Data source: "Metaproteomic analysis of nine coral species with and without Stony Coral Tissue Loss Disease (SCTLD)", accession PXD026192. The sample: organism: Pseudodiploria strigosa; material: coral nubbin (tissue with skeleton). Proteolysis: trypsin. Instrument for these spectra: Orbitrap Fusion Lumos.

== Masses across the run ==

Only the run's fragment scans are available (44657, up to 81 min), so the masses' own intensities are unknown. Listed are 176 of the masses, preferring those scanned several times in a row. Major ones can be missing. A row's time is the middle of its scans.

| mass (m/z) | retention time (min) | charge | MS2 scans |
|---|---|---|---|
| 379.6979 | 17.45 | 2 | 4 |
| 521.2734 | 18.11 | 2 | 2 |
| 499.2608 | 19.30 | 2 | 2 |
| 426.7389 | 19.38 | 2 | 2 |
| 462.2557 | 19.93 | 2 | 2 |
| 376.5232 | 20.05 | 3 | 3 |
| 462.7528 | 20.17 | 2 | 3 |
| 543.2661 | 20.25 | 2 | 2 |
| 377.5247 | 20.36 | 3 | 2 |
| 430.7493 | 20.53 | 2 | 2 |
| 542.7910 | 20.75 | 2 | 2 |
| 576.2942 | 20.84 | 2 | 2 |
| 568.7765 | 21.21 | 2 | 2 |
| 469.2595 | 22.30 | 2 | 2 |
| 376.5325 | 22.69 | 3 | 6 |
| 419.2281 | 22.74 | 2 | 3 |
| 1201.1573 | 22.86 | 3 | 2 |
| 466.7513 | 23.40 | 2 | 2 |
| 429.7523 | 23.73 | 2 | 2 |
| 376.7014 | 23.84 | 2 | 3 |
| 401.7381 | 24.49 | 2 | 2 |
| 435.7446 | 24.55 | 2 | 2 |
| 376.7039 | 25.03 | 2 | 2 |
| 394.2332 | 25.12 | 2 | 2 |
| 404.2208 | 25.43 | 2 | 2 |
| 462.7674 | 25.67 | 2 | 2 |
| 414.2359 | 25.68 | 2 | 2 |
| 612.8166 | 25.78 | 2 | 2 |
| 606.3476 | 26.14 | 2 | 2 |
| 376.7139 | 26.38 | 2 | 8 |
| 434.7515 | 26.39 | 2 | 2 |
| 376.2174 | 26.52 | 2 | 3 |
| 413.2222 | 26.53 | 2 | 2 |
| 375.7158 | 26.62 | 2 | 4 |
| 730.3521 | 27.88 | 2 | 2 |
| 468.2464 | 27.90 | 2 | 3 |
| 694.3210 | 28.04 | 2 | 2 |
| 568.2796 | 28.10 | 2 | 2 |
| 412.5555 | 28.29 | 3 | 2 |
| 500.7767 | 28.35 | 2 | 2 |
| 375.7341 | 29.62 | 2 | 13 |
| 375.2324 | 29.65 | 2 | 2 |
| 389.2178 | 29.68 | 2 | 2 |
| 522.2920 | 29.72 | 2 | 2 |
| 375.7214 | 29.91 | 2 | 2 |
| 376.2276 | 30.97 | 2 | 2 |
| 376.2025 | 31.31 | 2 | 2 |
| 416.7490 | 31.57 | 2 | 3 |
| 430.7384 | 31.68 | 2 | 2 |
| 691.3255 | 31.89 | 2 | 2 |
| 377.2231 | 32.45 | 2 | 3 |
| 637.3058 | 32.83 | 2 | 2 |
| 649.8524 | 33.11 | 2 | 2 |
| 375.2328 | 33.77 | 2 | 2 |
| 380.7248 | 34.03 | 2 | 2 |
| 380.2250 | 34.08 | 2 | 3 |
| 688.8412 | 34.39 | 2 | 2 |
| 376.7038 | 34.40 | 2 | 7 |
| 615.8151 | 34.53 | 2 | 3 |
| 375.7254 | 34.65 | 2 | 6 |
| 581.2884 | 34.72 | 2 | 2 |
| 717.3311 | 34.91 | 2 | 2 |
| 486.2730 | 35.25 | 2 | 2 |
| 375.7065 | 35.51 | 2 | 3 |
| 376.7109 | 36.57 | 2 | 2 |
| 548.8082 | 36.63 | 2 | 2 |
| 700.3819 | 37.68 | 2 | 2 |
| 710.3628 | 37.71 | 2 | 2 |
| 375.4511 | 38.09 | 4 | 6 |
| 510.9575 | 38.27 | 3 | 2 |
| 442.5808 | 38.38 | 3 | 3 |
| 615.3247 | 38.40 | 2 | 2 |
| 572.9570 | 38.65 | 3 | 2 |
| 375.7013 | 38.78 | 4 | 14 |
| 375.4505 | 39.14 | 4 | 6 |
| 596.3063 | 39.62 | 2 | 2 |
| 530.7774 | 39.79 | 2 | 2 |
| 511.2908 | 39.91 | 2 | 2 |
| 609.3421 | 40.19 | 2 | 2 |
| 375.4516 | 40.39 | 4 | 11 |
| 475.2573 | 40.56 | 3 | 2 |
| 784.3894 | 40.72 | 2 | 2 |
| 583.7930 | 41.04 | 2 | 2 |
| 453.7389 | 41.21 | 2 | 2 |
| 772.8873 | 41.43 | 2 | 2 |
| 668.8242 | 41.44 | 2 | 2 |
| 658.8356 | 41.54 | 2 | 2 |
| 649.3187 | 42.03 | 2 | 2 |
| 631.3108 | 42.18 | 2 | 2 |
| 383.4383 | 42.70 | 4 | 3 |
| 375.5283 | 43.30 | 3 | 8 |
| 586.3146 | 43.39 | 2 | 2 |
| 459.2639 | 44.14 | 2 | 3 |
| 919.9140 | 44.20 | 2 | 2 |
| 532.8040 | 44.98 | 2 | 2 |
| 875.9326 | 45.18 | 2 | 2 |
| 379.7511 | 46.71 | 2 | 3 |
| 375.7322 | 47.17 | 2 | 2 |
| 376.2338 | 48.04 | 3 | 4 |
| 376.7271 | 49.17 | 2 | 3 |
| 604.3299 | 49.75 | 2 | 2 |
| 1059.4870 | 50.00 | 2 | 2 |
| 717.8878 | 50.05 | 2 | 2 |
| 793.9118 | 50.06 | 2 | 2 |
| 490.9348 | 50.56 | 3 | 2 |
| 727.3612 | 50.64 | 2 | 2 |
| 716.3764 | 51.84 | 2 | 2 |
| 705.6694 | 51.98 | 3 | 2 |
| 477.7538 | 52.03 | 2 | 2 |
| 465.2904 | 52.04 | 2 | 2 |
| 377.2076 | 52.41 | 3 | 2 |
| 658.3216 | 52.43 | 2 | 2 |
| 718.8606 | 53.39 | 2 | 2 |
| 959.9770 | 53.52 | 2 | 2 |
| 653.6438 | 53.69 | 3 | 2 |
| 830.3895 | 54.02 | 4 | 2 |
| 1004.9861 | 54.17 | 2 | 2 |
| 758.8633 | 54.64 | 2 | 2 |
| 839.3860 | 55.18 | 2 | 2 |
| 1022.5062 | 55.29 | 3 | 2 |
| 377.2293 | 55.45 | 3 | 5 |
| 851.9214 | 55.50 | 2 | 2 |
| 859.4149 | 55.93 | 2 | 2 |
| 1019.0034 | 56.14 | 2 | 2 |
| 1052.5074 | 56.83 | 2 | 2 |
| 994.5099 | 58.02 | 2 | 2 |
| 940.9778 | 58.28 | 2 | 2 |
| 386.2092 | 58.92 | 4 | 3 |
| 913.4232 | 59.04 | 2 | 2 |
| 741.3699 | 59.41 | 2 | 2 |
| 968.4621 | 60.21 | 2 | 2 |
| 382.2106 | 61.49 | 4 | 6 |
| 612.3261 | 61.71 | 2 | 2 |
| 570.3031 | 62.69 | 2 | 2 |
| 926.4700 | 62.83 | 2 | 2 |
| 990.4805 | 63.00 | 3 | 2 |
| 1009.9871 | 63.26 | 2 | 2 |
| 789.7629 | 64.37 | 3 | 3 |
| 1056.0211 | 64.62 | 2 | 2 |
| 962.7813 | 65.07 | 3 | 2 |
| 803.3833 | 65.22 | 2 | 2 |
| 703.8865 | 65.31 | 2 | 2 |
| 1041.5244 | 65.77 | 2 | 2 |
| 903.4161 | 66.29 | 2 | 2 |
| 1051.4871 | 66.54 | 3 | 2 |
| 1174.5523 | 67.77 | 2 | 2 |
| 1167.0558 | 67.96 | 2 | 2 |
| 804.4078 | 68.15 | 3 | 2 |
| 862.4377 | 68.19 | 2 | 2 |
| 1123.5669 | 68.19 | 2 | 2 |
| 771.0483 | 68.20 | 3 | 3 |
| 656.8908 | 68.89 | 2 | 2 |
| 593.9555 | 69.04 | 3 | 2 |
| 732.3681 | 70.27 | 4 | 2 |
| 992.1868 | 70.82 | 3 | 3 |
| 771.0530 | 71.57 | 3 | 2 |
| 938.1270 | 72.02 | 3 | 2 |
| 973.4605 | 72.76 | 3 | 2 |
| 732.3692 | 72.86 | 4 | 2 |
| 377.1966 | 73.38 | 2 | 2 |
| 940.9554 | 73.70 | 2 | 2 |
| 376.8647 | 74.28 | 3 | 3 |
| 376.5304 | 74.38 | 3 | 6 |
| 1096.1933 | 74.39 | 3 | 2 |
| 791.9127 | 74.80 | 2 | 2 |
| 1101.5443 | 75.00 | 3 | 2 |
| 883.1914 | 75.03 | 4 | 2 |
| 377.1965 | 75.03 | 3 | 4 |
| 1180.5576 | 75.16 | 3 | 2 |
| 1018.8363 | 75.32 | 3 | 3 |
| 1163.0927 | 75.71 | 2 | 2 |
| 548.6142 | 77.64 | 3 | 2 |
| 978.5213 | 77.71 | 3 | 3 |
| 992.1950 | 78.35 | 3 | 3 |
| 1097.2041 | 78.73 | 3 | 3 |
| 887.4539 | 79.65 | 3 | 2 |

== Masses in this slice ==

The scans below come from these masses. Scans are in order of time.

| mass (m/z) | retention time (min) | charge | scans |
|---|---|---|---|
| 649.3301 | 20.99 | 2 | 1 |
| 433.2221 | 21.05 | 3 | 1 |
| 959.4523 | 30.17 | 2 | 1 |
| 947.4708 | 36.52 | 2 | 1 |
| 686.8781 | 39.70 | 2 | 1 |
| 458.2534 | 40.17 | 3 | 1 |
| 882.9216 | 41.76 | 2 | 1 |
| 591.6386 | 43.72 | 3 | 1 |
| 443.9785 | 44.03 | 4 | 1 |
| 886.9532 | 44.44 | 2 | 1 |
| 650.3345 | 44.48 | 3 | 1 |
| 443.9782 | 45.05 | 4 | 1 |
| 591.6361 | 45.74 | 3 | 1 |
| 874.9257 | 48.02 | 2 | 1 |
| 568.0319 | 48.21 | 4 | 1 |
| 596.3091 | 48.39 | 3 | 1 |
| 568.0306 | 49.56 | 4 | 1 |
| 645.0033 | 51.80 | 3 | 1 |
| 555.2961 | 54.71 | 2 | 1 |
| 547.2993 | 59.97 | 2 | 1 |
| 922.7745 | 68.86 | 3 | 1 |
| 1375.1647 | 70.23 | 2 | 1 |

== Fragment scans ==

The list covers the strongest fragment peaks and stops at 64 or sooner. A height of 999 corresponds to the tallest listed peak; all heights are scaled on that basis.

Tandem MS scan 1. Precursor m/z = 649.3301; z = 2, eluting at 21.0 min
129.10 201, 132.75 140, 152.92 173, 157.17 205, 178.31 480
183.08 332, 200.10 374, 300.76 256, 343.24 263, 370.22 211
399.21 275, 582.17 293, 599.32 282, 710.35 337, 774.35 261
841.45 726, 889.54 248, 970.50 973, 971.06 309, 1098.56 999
Likeliest peptide: AQQELETVHRS
Confidence: secure
Matched peaks:
| m/z | ion |
|---|---|
| 183.08 | b2-NH3 |
| 200.10 | b2 |
| 399.21 | y3 |
| 599.32 | y5 |
| 710.35 | y6-H2O |
| 841.45 | y7 |
| 970.50 | y8 |
| 1098.56 | y9 |

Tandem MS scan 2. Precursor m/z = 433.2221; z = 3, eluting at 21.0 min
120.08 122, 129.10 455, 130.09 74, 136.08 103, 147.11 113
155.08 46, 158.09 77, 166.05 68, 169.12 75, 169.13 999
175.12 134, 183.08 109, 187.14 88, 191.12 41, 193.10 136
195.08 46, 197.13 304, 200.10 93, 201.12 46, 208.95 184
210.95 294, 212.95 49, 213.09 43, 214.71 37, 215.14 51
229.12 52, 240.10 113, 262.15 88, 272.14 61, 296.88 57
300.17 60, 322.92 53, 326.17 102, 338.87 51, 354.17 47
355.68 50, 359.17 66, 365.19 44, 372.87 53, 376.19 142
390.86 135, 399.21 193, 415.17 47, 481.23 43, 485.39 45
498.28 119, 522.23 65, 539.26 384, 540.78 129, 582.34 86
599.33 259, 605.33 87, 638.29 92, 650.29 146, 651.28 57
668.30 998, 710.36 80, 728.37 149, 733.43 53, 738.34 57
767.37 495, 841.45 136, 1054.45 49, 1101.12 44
The same neutral mass as scan 1, at another charge and at about the same time. The peaks in common include that scan's b2, y3, y5 and y7.
Likeliest peptide: AQQELETVHRS
Confidence: secure
Matched peaks:
| m/z | ion |
|---|---|
| 183.08 | b2-NH3 |
| 200.10 | b2 |
| 262.15 | y2 |
| 300.17 | y5^2+ |
| 355.68 | y6-H2O^2+ |
| 399.21 | y3 |
| 498.28 | y4 |
| 540.78 | y9-H2O^2+ |
| 599.33 | y5 |
| 710.36 | y6-H2O |
| 728.37 | y6 |
| 841.45 | y7 |

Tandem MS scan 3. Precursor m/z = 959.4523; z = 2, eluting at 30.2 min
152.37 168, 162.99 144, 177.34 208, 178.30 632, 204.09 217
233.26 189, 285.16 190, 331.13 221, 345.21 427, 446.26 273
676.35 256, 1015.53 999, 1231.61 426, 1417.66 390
Likeliest peptide: AVNSEGESEPLETETPTK
Confidence: probable
Matched peaks:
| m/z | ion |
|---|---|
| 285.16 | b3 |
| 331.13 | int NSE |
| 345.21 | y3 |
| 446.26 | y4 |
| 676.35 | y6 |
| 1015.53 | y9 |
| 1231.61 | y11 |
| 1417.66 | y13 |

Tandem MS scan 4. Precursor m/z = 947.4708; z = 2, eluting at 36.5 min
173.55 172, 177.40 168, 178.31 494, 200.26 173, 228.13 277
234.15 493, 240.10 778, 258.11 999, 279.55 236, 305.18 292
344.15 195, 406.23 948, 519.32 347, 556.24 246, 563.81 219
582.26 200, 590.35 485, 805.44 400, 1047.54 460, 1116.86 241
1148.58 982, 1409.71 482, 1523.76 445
Likeliest peptide: EQINNFTNQNTALTASK
Confidence: secure
Matched peaks:
| m/z | ion |
|---|---|
| 228.13 | int IN |
| 234.15 | y2 |
| 240.10 | b2-H2O |
| 258.11 | b2 |
| 305.18 | y3 |
| 406.23 | y4 |
| 519.32 | y5 |
| 582.26 | b5-NH3 |
| 590.35 | y6 |
| 805.44 | y8 |
| 1047.54 | y10 |
| 1148.58 | y11 |
| 1409.71 | y13 |
| 1523.76 | y14 |

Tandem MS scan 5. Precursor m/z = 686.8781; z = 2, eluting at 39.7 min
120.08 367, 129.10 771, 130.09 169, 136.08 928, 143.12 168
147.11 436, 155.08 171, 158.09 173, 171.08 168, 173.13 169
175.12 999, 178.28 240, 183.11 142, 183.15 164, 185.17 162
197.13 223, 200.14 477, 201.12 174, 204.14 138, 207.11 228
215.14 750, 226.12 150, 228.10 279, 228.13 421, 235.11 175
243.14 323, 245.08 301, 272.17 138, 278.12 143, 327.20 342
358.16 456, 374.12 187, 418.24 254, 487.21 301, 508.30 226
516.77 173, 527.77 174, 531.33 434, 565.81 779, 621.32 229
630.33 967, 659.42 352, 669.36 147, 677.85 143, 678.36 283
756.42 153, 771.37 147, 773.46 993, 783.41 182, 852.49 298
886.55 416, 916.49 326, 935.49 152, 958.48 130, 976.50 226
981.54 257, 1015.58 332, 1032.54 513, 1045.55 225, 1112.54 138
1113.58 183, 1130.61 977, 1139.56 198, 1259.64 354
Likeliest peptide: IEDEINKLKDR
Confidence: secure
Matched peaks:
| m/z | ion |
|---|---|
| 158.09 | y1-NH3 |
| 175.12 | y1 |
| 200.14 | int IN-CO |
| 215.14 | a2 |
| 228.13 | int IN |
| 243.14 | b2 |
| 245.08 | int ED |
| 358.16 | b3 |
| 374.12 | int EDE |
| 418.24 | y3 |
| 487.21 | b4 |
| 508.30 | y8^2+ |
| 531.33 | y4 |
| 565.81 | y9^2+ |
| 621.32 | y10-H2O^2+ |
| 630.33 | y10^2+ |
| 659.42 | y5 |
| 678.36 | precursor-NH3^2+ |
| 773.46 | y6 |
| 886.55 | y7 |
| 1015.58 | y8 |
| 1113.58 | y9-NH3 |
| 1130.61 | y9 |

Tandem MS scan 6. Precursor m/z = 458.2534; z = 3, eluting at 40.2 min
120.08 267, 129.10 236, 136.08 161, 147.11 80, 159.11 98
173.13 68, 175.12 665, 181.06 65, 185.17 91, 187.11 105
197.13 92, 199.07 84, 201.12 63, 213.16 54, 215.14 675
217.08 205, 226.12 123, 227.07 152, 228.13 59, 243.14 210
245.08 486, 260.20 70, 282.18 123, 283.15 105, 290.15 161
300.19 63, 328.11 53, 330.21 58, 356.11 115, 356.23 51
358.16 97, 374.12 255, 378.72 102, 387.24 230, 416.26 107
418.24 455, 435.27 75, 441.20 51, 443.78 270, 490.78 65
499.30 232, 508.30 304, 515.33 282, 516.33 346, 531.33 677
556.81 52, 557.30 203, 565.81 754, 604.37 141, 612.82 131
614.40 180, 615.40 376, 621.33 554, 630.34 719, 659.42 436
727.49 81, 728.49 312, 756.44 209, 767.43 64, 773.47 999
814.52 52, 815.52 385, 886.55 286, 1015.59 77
The same neutral mass as scan 5, in a different charge state and at about the same time. The peaks in common include that scan's y4, y5, y6, y7, y8, y8^2+, y9^2+ and y10^2+.
Likeliest peptide: IEDEINKLKDR
Confidence: secure
Matched peaks:
| m/z | ion |
|---|---|
| 175.12 | y1 |
| 215.14 | a2 |
| 217.08 | int ED-CO |
| 227.07 | int ED-H2O |
| 228.13 | int IN |
| 243.14 | b2 |
| 245.08 | int ED |
| 290.15 | y2 |
| 330.21 | y5^2+ |
| 356.11 | int EDE-H2O |
| 356.23 | int INK |
| 358.16 | b3 |
| 374.12 | int EDE |
| 378.72 | y6-NH3^2+ |
| 387.24 | y6^2+ |
| 418.24 | y3 |
| 435.27 | y7-NH3^2+ |
| 443.78 | y7^2+ |
| 499.30 | y8-H2O^2+ |
| 508.30 | y8^2+ |
| 531.33 | y4 |
| 556.81 | y9-H2O^2+ |
| 557.30 | y9-NH3^2+ |
| 565.81 | y9^2+ |
| 621.33 | y10-H2O^2+ |
| 630.34 | y10^2+ |
| 659.42 | y5 |
| 756.44 | y6-NH3 |
| 773.47 | y6 |
| 886.55 | y7 |
| 1015.59 | y8 |
Probable second peptide in the scan: VSLVVLQR, 2+, precursor 457.30. Ions: b2 187.11, b3 300.19, y3 416.26, y4 515.33, y5 614.40, y6 727.49, y7 814.52

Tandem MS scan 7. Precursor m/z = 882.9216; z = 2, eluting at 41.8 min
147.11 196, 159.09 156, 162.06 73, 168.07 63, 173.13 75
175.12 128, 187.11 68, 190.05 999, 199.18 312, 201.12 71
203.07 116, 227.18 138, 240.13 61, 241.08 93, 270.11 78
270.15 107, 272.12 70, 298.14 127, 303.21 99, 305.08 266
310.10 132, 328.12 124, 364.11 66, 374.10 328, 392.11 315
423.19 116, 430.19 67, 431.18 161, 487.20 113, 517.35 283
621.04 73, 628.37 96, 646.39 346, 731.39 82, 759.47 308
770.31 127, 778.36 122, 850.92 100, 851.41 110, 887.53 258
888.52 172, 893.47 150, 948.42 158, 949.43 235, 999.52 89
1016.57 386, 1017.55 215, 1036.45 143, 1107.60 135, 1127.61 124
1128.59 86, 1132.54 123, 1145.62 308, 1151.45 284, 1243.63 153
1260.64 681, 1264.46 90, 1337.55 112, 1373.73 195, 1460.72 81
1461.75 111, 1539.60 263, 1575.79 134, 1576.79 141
Likeliest peptide: [+42.0106]-M[+15.9949]DSLDEEQIETLRK
Confidence: secure
Matched peaks:
| m/z | ion |
|---|---|
| 147.11 | y1 |
| 162.06 | a1 |
| 173.13 | int SL-CO |
| 190.05 | b1 |
| 201.12 | int SL |
| 203.07 | int DS |
| 241.08 | b2-CH4SO |
| 303.21 | y2 |
| 305.08 | b2 |
| 328.12 | b3-CH4SO |
| 364.11 | a3 |
| 374.10 | b3-H2O |
| 392.11 | b3 |
| 431.18 | int DSLD |
| 517.35 | y4 |
| 646.39 | y5 |
| 759.47 | y6 |
| 850.92 | precursor-CH4SO^2+ |
| 887.53 | y7 |
| 1016.57 | y8 |
| 1127.61 | y9-H2O |
| 1128.59 | y9-NH3 |
| 1145.62 | y9 |
| 1243.63 | y10-NH3 |
| 1260.64 | y10 |
| 1373.73 | y11 |
| 1575.79 | y13 |
| 1576.79 | y13 13C |

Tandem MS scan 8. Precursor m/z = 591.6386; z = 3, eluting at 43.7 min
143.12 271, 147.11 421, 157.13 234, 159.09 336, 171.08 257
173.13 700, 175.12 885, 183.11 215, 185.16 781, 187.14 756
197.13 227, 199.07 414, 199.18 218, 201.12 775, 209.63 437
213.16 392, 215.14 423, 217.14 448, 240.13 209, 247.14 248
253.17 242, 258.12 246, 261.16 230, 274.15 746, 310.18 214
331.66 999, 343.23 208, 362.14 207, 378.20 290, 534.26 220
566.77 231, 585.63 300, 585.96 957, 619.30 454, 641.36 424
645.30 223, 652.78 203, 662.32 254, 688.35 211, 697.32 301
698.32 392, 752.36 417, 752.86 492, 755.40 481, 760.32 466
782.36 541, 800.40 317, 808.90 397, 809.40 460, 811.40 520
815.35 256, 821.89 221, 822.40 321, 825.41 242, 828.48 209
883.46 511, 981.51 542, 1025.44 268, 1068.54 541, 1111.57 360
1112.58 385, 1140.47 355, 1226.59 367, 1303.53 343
Likeliest peptide: IRELENQLDDESRR
Confidence: secure
Matched peaks:
| m/z | ion |
|---|---|
| 175.12 | y1 |
| 209.63 | y3^2+ |
| 253.17 | b2-NH3 |
| 274.15 | y4^2+ |
| 331.66 | y5^2+ |
| 378.20 | b6^2+ |
| 566.77 | y9^2+ |
| 585.63 | precursor-H2O^3+ |
| 585.96 | precursor-NH3^3+ |
| 641.36 | b5 |
| 645.30 | y5-NH3 |
| 662.32 | y5 |
| 752.36 | y12^2+ |
| 752.86 | y12^2+ 13C |
| 755.40 | b6 |
| 760.32 | y6-NH3 |
| 821.89 | y13-NH3^2+ |
| 822.40 | y13-NH3^2+ 13C |
| 883.46 | b7 |
| 1111.57 | b9 |
| 1112.58 | b9 13C |
| 1226.59 | b10 |

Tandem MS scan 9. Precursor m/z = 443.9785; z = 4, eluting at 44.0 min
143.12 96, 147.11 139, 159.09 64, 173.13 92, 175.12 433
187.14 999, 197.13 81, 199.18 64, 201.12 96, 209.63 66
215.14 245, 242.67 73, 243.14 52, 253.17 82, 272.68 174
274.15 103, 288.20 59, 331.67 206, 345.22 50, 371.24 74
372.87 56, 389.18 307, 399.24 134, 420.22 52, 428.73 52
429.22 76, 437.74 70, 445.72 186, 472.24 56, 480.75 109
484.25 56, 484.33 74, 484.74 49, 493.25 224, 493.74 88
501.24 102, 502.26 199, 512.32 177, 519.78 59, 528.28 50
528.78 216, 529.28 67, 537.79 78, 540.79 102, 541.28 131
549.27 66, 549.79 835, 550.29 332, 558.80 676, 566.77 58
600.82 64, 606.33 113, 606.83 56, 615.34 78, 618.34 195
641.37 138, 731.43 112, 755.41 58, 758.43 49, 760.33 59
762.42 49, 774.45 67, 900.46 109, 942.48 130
Same neutral mass as scan 8, in a different charge state and at about the same time. Recurring here: scan 8's b5, b6, y1, y3^2+, y4^2+, y5^2+ and y9^2+.
Likeliest peptide: IRELENQLDDESRR
Confidence: secure
Matched peaks:
| m/z | ion |
|---|---|
| 175.12 | y1 |
| 209.63 | y3^2+ |
| 253.17 | b2-NH3 |
| 274.15 | y4^2+ |
| 331.67 | y5^2+ |
| 371.24 | a3 |
| 389.18 | y6^2+ |
| 399.24 | b3 |
| 445.72 | y7^2+ |
| 484.33 | a4 |
| 501.24 | y8-NH3^2+ |
| 512.32 | b4 |
| 528.28 | int RELE |
| 566.77 | y9^2+ |
| 641.37 | b5 |
| 755.41 | b6 |
| 760.33 | y6-NH3 |

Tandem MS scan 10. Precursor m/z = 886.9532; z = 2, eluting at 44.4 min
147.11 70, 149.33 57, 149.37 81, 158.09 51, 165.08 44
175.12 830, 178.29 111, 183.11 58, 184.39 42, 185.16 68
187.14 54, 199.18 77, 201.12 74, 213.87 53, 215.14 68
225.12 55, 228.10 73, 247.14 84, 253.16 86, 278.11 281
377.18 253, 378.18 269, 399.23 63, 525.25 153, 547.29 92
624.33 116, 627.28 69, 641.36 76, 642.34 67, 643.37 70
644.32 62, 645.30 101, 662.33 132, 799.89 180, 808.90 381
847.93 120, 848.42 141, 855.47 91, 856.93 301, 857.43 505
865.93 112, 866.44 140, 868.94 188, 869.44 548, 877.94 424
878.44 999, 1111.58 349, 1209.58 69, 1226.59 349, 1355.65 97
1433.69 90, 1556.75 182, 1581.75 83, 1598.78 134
The same neutral mass as scan 8, at another charge. Shared peaks include that scan's b5, b9, b10, y1 and y5.
Likeliest peptide: IRELENQLDDESRR
Confidence: probable
Matched peaks:
| m/z | ion |
|---|---|
| 158.09 | y1-NH3 |
| 175.12 | y1 |
| 253.16 | b2-NH3 |
| 399.23 | b3 |
| 547.29 | y4 |
| 641.36 | b5 |
| 662.33 | y5 |
| 799.89 | b13^2+ |
| 866.44 | b7-NH3 |
| 877.94 | precursor-H2O^2+ |
| 878.44 | precursor-NH3^2+ |
| 1111.58 | b9 |
| 1209.58 | b10-NH3 |
| 1226.59 | b10 |
| 1355.65 | b11 |
| 1581.75 | b13-NH3 |
| 1598.78 | b13 |

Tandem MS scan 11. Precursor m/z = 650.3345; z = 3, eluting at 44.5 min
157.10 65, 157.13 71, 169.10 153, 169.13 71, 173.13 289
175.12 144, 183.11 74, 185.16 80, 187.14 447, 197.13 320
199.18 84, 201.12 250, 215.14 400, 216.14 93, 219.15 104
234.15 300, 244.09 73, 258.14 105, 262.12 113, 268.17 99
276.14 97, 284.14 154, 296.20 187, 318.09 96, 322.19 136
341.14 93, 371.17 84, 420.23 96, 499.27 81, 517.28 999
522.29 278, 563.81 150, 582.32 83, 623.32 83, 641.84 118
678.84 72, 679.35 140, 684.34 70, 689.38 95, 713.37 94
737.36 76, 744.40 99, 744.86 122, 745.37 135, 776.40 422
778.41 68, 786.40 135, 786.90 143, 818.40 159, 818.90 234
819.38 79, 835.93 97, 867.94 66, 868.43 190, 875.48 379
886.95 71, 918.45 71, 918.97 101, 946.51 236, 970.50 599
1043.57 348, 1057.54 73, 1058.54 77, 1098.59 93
Likeliest peptide: ITVFNEM[+15.9949]KPENIPWSK
Confidence: secure
Matched peaks:
| m/z | ion |
|---|---|
| 173.13 | int TV-CO |
| 183.11 | int TV-H2O |
| 187.14 | a2 |
| 197.13 | b2-H2O |
| 201.12 | int TV |
| 215.14 | b2 |
| 216.14 | y2-H2O |
| 234.15 | y2 |
| 244.09 | int NE |
| 262.12 | int FN |
| 276.14 | int M[+15.9949]K |
| 284.14 | int PW |
| 296.20 | b3-H2O |
| 341.14 | int PEN |
| 371.17 | int PWS |
| 420.23 | y3 |
| 499.27 | y4-H2O |
| 517.28 | y4 |
| 623.32 | y10^2+ |
| 678.84 | y11-H2O^2+ |
| 737.36 | int PENIPW |
| 744.40 | y6 |
| 744.86 | y12^2+ |
| 745.37 | y12^2+ 13C |
| 786.40 | y13-CH4SO^2+ |
| 786.90 | y13-CH4SO^2+ 13C |
| 818.40 | y13^2+ |
| 818.90 | y13^2+ 13C |
| 835.93 | y14-CH4SO^2+ |
| 867.94 | y14^2+ |
| 918.45 | y15^2+ |
| 970.50 | y8 |
| 1058.54 | b9-H2O |
| 1098.59 | y9 |

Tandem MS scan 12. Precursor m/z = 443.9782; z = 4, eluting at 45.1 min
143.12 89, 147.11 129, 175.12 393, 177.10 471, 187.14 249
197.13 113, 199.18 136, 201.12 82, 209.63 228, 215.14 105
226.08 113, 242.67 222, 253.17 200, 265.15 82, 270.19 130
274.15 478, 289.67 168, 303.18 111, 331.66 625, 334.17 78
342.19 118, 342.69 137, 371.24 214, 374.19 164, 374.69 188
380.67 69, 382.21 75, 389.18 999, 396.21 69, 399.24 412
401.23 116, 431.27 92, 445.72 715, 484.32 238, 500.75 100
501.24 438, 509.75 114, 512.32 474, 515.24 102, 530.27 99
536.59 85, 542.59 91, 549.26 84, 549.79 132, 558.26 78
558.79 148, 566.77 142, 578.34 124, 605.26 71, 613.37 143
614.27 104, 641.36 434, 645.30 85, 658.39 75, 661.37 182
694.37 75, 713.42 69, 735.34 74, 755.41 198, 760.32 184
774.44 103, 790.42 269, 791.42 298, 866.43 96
The same precursor as scan 9. The peaks in common include that scan's b6, y1, y3^2+, y4^2+, y5^2+, y6^2+, y7^2+ and y9^2+.
Likeliest peptide: IRELENQLDDESRR
Confidence: secure
Matched peaks:
| m/z | ion |
|---|---|
| 175.12 | y1 |
| 209.63 | y3^2+ |
| 253.17 | b2-NH3 |
| 265.15 | y4-H2O^2+ |
| 270.19 | b2 |
| 274.15 | y4^2+ |
| 331.66 | y5^2+ |
| 371.24 | a3 |
| 380.67 | y6-NH3^2+ |
| 382.21 | b3-NH3 |
| 389.18 | y6^2+ |
| 399.24 | b3 |
| 401.23 | y3-NH3 |
| 445.72 | y7^2+ |
| 484.32 | a4 |
| 500.75 | y8-H2O^2+ |
| 501.24 | y8-NH3^2+ |
| 509.75 | y8^2+ |
| 512.32 | b4 |
| 530.27 | y4-NH3 |
| 558.26 | y9-NH3^2+ |
| 566.77 | y9^2+ |
| 613.37 | a5 |
| 641.36 | b5 |
| 645.30 | y5-NH3 |
| 755.41 | b6 |
| 760.32 | y6-NH3 |
| 866.43 | b7-NH3 |

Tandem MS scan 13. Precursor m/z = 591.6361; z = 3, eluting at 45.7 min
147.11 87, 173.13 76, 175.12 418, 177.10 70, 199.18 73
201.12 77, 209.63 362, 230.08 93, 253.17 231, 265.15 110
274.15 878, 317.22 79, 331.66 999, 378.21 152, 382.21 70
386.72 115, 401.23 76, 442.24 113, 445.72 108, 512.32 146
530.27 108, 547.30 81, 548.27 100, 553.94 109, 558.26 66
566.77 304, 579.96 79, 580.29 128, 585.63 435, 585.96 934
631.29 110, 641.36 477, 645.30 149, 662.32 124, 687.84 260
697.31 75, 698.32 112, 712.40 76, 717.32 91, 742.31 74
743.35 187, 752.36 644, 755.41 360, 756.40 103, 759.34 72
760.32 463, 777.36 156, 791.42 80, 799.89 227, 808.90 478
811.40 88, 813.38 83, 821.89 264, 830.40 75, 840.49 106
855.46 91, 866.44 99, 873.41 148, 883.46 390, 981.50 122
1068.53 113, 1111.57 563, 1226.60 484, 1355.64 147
The same neutral mass as scan 9, in a different charge state, but 2 min later. The peaks in common include scan 9's b5, b6, y1, y3^2+, y4^2+, y5^2+, y7^2+ and y9^2+.
Likeliest peptide: IRELENQLDDESRR
Confidence: secure
Matched peaks:
| m/z | ion |
|---|---|
| 175.12 | y1 |
| 209.63 | y3^2+ |
| 253.17 | b2-NH3 |
| 265.15 | y4-H2O^2+ |
| 274.15 | y4^2+ |
| 331.66 | y5^2+ |
| 378.21 | b6^2+ |
| 382.21 | b3-NH3 |
| 401.23 | y3-NH3 |
| 442.24 | b7^2+ |
| 445.72 | y7^2+ |
| 512.32 | b4 |
| 530.27 | y4-NH3 |
| 547.30 | y4 |
| 553.94 | y13^3+ |
| 558.26 | y9-NH3^2+ |
| 566.77 | y9^2+ |
| 585.63 | precursor-H2O^3+ |
| 585.96 | precursor-NH3^3+ |
| 631.29 | y10^2+ |
| 641.36 | b5 |
| 645.30 | y5-NH3 |
| 662.32 | y5 |
| 687.84 | y11^2+ |
| 743.35 | y12-H2O^2+ |
| 752.36 | y12^2+ |
| 755.41 | b6 |
| 759.34 | y6-H2O |
| 760.32 | y6-NH3 |
| 777.36 | y6 |
| 799.89 | b13^2+ |
| 821.89 | y13-NH3^2+ |
| 866.44 | b7-NH3 |
| 873.41 | y7-NH3 |
| 883.46 | b7 |
| 1111.57 | b9 |
| 1226.60 | b10 |
| 1355.64 | b11 |

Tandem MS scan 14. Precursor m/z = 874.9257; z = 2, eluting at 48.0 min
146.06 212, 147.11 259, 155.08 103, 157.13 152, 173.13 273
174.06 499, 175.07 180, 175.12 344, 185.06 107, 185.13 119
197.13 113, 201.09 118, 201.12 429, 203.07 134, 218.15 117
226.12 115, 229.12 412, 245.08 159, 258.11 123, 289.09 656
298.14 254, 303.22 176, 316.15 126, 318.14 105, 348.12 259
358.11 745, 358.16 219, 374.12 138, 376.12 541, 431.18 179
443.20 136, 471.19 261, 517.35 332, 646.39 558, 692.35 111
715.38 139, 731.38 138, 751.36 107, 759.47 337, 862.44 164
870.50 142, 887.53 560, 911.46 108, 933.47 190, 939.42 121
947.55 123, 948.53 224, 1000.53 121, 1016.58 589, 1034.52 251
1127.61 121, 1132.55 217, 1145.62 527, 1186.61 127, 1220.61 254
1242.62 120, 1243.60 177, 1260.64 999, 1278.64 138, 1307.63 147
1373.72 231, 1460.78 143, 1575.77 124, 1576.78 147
Against scan 7, the neutral mass is about 15.99 Da lighter. Recurring here: scan 7's y5, y6, y7, y8, y9, y10, y11 and y13. Shifted by that mass: scan 7's b1 to 174.06, b2 to 289.09, b3 to 376.12.
Likeliest peptide: [+42.0106]-MDSLDEEQIETLRK
Confidence: secure
Matched peaks:
| m/z | ion |
|---|---|
| 146.06 | a1 |
| 147.11 | y1 |
| 173.13 | int SL-CO |
| 174.06 | b1 |
| 175.07 | int DS-CO |
| 185.06 | int DS-H2O |
| 201.12 | int SL |
| 203.07 | int DS |
| 229.12 | int LD |
| 245.08 | int DE |
| 289.09 | b2 |
| 298.14 | int DSL-H2O |
| 303.22 | y2 |
| 316.15 | int DSL |
| 348.12 | a3 |
| 358.11 | b3-H2O |
| 358.16 | int LDE |
| 374.12 | int DEE |
| 376.12 | b3 |
| 431.18 | int DSLD |
| 471.19 | b4-H2O |
| 517.35 | y4 |
| 646.39 | y5 |
| 759.47 | y6 |
| 870.50 | y7-NH3 |
| 887.53 | y7 |
| 1016.58 | y8 |
| 1127.61 | y9-H2O |
| 1145.62 | y9 |
| 1260.64 | y10 |
| 1373.72 | y11 |
| 1460.78 | y12 |
| 1575.77 | y13 |
| 1576.78 | y13 13C |

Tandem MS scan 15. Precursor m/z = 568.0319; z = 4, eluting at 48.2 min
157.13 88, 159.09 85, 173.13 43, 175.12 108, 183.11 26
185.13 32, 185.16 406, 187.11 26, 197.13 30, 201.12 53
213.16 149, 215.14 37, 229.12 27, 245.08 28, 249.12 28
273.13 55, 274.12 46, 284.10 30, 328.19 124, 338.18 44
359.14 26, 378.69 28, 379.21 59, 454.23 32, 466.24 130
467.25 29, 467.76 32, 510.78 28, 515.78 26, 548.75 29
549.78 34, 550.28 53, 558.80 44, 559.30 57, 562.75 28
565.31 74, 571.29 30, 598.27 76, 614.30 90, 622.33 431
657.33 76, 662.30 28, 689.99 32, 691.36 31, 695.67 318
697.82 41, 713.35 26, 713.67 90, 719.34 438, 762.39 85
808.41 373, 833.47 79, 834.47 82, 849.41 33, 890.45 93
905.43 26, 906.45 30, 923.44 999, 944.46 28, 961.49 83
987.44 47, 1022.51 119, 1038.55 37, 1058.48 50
Likeliest peptide: LADELRSEQEHAQAQEKMR
Confidence: secure
Matched peaks:
| m/z | ion |
|---|---|
| 157.13 | a2 |
| 175.12 | y1 |
| 185.13 | b2 |
| 549.78 | y9^2+ |
| 614.30 | y10^2+ |
| 657.33 | y16^3+ |
| 691.36 | y5 |
| 695.67 | y17^3+ |
| 719.34 | y18^3+ |
| 762.39 | y6 |
| 890.45 | y7 |
| 944.46 | y8-NH3 |
| 961.49 | y8 |

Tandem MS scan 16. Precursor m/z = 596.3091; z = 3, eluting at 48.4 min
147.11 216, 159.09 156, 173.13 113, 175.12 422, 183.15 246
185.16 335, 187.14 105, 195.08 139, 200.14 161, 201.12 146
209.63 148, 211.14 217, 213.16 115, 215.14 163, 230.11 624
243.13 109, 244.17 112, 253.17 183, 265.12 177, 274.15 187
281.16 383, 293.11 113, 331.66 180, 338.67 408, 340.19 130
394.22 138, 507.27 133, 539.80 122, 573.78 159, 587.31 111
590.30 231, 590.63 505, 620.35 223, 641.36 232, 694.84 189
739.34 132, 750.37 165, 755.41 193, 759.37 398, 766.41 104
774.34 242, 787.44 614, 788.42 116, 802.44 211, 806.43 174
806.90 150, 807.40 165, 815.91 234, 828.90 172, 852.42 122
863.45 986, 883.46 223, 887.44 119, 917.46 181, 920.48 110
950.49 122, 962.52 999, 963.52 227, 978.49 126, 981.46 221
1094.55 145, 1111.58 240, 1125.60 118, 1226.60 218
Against scan 8, the neutral mass is about 14.01 Da heavier. Recurring here: that scan's b5, b6, b7, b9, b10, y1 and y3^2+. Moved by the same mass, divided by the ion's charge: scan 8's y4^2+ to 281.16, y5^2+ to 338.67, y9^2+ to 573.78, y12^2+ to 759.37.
Likeliest peptide: IRELENQLDDE[+14.0157]SRR
Confidence: favoured
Alternative assignments: IRELENQLDD[+14.0157]ESRR [outside chance]
Matched peaks, assuming the first:
| m/z | ion |
|---|---|
| 175.12 | y1 |
| 209.63 | y3^2+ |
| 253.17 | b2-NH3 |
| 281.16 | y4^2+ |
| 338.67 | y5^2+ |
| 573.78 | y9^2+ |
| 590.30 | precursor-H2O^3+ |
| 590.63 | precursor-NH3^3+ |
| 641.36 | b5 |
| 694.84 | y11^2+ |
| 755.41 | b6 |
| 759.37 | y12^2+ |
| 774.34 | y6-NH3 |
| 806.90 | b13^2+ |
| 807.40 | b13^2+ 13C |
| 828.90 | y13-NH3^2+ |
| 883.46 | b7 |
| 1094.55 | b9-NH3 |
| 1111.58 | b9 |
| 1226.60 | b10 |

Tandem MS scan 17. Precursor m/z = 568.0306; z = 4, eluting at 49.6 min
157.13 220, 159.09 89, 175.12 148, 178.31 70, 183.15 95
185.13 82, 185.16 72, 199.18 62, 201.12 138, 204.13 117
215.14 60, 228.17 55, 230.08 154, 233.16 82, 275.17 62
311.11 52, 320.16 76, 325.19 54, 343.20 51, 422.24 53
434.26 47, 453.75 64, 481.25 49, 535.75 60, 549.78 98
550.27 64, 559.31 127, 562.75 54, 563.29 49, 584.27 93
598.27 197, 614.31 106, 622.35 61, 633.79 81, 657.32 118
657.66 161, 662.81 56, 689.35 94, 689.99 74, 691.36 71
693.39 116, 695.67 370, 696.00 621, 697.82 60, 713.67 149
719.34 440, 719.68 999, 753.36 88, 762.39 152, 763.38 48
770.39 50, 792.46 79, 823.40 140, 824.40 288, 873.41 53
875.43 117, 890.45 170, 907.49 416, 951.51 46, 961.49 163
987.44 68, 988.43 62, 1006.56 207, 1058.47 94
Same precursor as scan 15. Shared peaks include scan 15's y6, y7, y8, y9^2+, y10^2+, y16^3+, y17^3+ and y18^3+.
Likeliest peptide: LADELRSEQEHAQAQEKMR
Confidence: secure
Matched peaks:
| m/z | ion |
|---|---|
| 157.13 | a2 |
| 175.12 | y1 |
| 185.13 | b2 |
| 434.26 | y3 |
| 481.25 | y8^2+ |
| 549.78 | y9^2+ |
| 614.31 | y10^2+ |
| 657.32 | y16^3+ |
| 657.66 | y16^3+ 13C |
| 691.36 | y5 |
| 695.67 | y17^3+ |
| 696.00 | y17^3+ 13C |
| 719.34 | y18^3+ |
| 719.68 | y18^3+ 13C |
| 762.39 | y6 |
| 890.45 | y7 |
| 961.49 | y8 |

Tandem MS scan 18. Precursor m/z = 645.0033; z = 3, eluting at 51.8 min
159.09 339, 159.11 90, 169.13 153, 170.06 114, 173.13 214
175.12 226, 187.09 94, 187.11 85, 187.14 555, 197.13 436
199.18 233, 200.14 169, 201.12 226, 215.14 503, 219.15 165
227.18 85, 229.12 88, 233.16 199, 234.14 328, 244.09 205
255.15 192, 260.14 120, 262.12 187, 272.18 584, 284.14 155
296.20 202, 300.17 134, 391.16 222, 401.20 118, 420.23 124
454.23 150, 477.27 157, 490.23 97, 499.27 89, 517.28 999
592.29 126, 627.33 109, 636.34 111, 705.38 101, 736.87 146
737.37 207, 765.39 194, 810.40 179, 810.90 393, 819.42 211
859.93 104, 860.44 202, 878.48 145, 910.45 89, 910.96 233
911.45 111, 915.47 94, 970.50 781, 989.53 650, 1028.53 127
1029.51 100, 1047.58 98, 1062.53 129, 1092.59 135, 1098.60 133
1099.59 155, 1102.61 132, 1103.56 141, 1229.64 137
Against scan 11, the neutral mass is about 15.99 Da lighter. Shared peaks include that scan's b2, y2, y3, y4, y8 and y9. Shifted by that mass, divided by the ion's charge: that scan's y12^2+ to 736.87, y13^2+ to 810.40, y14^2+ to 859.93, y15^2+ to 910.45.
Likeliest peptide: ITVFNEMKPENIPWSK
Confidence: secure
Matched peaks:
| m/z | ion |
|---|---|
| 159.09 | Imm-W |
| 187.14 | a2 |
| 197.13 | b2-H2O |
| 215.14 | b2 |
| 234.14 | y2 |
| 296.20 | b3-H2O |
| 391.16 | int FNE |
| 420.23 | y3 |
| 454.23 | int PENI |
| 490.23 | int VFNE |
| 499.27 | y4-H2O |
| 517.28 | y4 |
| 736.87 | y12^2+ |
| 737.37 | int PENIPW |
| 810.40 | y13^2+ |
| 859.93 | y14^2+ |
| 860.44 | y14^2+ 13C |
| 910.45 | y15^2+ |
| 970.50 | y8 |
| 1098.60 | y9 |
| 1229.64 | y10 |

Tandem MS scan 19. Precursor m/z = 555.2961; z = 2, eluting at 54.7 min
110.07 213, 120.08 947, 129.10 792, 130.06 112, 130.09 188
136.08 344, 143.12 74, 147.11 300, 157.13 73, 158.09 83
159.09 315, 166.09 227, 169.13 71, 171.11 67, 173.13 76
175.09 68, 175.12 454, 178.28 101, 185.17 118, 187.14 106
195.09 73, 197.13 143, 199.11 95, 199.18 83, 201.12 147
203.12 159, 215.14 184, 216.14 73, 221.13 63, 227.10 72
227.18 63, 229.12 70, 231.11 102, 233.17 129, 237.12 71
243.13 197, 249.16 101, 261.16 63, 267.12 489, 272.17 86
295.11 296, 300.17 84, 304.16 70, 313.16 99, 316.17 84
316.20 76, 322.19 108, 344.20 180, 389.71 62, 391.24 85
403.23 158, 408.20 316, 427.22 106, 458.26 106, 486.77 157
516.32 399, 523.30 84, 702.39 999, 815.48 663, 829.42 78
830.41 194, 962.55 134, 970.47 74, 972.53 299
Likeliest peptide: M[+15.9949]FLWLVER
Confidence: secure
Matched peaks:
| m/z | ion |
|---|---|
| 120.08 | Imm-F |
| 158.09 | y1-NH3 |
| 159.09 | Imm-W |
| 175.12 | y1 |
| 201.12 | int VE-CO |
| 229.12 | int VE |
| 231.11 | b2-CH4SO |
| 233.17 | int FL-CO |
| 261.16 | int FL |
| 267.12 | a2 |
| 272.17 | int LW-CO |
| 295.11 | b2 |
| 300.17 | int LW |
| 304.16 | y2 |
| 344.20 | b3-CH4SO |
| 403.23 | y3 |
| 408.20 | b3 |
| 516.32 | y4 |
| 523.30 | precursor-CH4SO^2+ |
| 702.39 | y5 |
| 815.48 | y6 |
| 962.55 | y7 |

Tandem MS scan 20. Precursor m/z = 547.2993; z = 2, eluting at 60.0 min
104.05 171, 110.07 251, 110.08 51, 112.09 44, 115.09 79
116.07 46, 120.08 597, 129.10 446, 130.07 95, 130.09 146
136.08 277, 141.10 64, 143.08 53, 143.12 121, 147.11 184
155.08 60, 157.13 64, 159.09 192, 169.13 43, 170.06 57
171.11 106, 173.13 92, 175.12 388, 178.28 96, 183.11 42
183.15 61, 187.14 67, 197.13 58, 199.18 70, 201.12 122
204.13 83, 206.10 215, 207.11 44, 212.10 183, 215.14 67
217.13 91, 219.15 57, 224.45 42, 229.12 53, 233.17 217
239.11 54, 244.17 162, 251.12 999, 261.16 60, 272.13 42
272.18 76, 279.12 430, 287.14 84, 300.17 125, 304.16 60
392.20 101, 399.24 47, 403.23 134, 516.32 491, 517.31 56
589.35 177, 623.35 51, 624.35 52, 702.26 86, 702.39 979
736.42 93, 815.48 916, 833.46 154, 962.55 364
Relative to scan 19, the neutral mass is about 15.99 Da lighter. Shared peaks include that scan's y1, y2, y3, y4, y5, y6 and y7. Shifted by that mass: that scan's b2 to 279.12, b3 to 392.20.
Likeliest peptide: MFLWLVER
Confidence: secure
Matched peaks:
| m/z | ion |
|---|---|
| 104.05 | Imm-M |
| 112.09 | Imm-R-NH3 |
| 120.08 | Imm-F |
| 159.09 | Imm-W |
| 175.12 | y1 |
| 201.12 | int VE-CO |
| 229.12 | int VE |
| 233.17 | int FL-CO |
| 251.12 | a2 |
| 261.16 | int FL |
| 272.18 | int LW-CO |
| 279.12 | b2 |
| 287.14 | y2-NH3 |
| 300.17 | int LW |
| 304.16 | y2 |
| 392.20 | b3 |
| 403.23 | y3 |
| 516.32 | y4 |
| 702.39 | y5 |
| 815.48 | y6 |
| 962.55 | y7 |

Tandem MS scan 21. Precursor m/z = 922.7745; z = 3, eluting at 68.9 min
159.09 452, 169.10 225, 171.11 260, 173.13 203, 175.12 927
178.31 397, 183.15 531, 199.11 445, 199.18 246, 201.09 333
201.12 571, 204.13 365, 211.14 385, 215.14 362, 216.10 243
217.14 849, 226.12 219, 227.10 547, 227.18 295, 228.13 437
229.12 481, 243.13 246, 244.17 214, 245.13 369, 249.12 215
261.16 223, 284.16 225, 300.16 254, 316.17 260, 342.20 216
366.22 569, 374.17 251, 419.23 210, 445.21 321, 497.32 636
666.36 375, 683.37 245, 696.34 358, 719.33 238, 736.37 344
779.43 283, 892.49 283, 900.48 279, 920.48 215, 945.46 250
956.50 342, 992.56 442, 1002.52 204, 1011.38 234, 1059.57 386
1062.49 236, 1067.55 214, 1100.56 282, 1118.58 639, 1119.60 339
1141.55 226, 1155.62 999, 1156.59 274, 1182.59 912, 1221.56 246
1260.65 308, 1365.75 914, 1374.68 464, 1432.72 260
Likeliest peptide: MIAEVDTTNSGTISYPEFLTM[+15.9949]MLGK picked at isotope +1
Confidence: uncertain
Alternative assignments: MIAEVDTTNSGTISYPEFLTMM[+15.9949]LGK picked at isotope +1 [outside chance]; MIAEVDTTN[+0.9840]SGTISYPEFLTM[+15.9949]MLGK [outside chance]
Matched peaks, assuming the first:
| m/z | ion |
|---|---|
| 204.13 | y2 |
| 217.14 | a2 |
| 245.13 | b2 |
| 316.17 | b3 |
| 445.21 | b4 |
| 696.34 | y6 |
| 956.50 | y8 |
| 1062.49 | b10 |
| 1067.55 | y9-H2O |
| 1182.59 | y10 |

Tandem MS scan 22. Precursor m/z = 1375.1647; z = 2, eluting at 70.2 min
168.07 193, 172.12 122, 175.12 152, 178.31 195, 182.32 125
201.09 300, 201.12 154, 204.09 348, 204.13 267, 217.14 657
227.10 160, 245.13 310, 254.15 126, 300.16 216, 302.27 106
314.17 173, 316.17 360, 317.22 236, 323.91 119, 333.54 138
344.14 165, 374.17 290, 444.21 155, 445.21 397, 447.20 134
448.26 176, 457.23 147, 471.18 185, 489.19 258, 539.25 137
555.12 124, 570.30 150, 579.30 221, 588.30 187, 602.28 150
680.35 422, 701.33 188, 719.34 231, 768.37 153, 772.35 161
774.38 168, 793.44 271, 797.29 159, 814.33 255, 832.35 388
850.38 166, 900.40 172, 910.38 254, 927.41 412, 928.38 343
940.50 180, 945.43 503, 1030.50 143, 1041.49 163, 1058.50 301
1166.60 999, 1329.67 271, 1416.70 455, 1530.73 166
Likeliest peptide: MIAEVDTTNSGTISYPEFLTMMLGK
Confidence: secure
Matched peaks:
| m/z | ion |
|---|---|
| 204.13 | y2 |
| 217.14 | a2 |
| 245.13 | b2 |
| 300.16 | int AEV |
| 314.17 | int IAE |
| 316.17 | b3 |
| 317.22 | y3 |
| 344.14 | int EVD |
| 374.17 | int PEF |
| 445.21 | b4 |
| 448.26 | y4 |
| 579.30 | y5 |
| 588.30 | int PEFLT |
| 680.35 | y6 |
| 719.34 | int PEFLTM |
| 793.44 | y7 |
| 940.50 | y8 |
| 1166.60 | y10 |
| 1329.67 | y11 |
| 1416.70 | y12 |

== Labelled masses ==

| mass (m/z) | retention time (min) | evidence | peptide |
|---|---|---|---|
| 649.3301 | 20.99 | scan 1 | AQQELETVHRS |
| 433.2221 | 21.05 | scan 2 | AQQELETVHRS |
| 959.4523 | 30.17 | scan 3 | AVNSEGESEPLETETPTK |
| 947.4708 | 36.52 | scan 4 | EQINNFTNQNTALTASK |
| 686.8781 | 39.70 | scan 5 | IEDEINKLKDR |
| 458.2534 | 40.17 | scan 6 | IEDEINKLKDR |
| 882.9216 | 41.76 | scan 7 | [+42.0106]-M[+15.9949]DSLDEEQIETLRK |
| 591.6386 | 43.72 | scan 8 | IRELENQLDDESRR |
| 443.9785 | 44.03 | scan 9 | IRELENQLDDESRR |
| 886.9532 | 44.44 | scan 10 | IRELENQLDDESRR |
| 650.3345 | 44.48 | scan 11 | ITVFNEM[+15.9949]KPENIPWSK |
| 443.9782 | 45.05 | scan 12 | IRELENQLDDESRR |
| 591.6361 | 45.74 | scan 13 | IRELENQLDDESRR |
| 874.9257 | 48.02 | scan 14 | [+42.0106]-MDSLDEEQIETLRK |
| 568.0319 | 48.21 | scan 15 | LADELRSEQEHAQAQEKMR |
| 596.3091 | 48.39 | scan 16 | IRELENQLDDE[+14.0157]SRR (site uncertain) |
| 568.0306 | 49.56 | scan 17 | LADELRSEQEHAQAQEKMR |
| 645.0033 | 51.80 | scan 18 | ITVFNEMKPENIPWSK |
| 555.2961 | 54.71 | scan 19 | M[+15.9949]FLWLVER |
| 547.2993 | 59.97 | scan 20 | MFLWLVER |
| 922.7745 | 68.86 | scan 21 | MIAEVDTTNSGTISYPEFLTM[+15.9949]MLGK picked at isotope +1 (modification uncertain) |
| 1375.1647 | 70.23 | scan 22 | MIAEVDTTNSGTISYPEFLTMMLGK |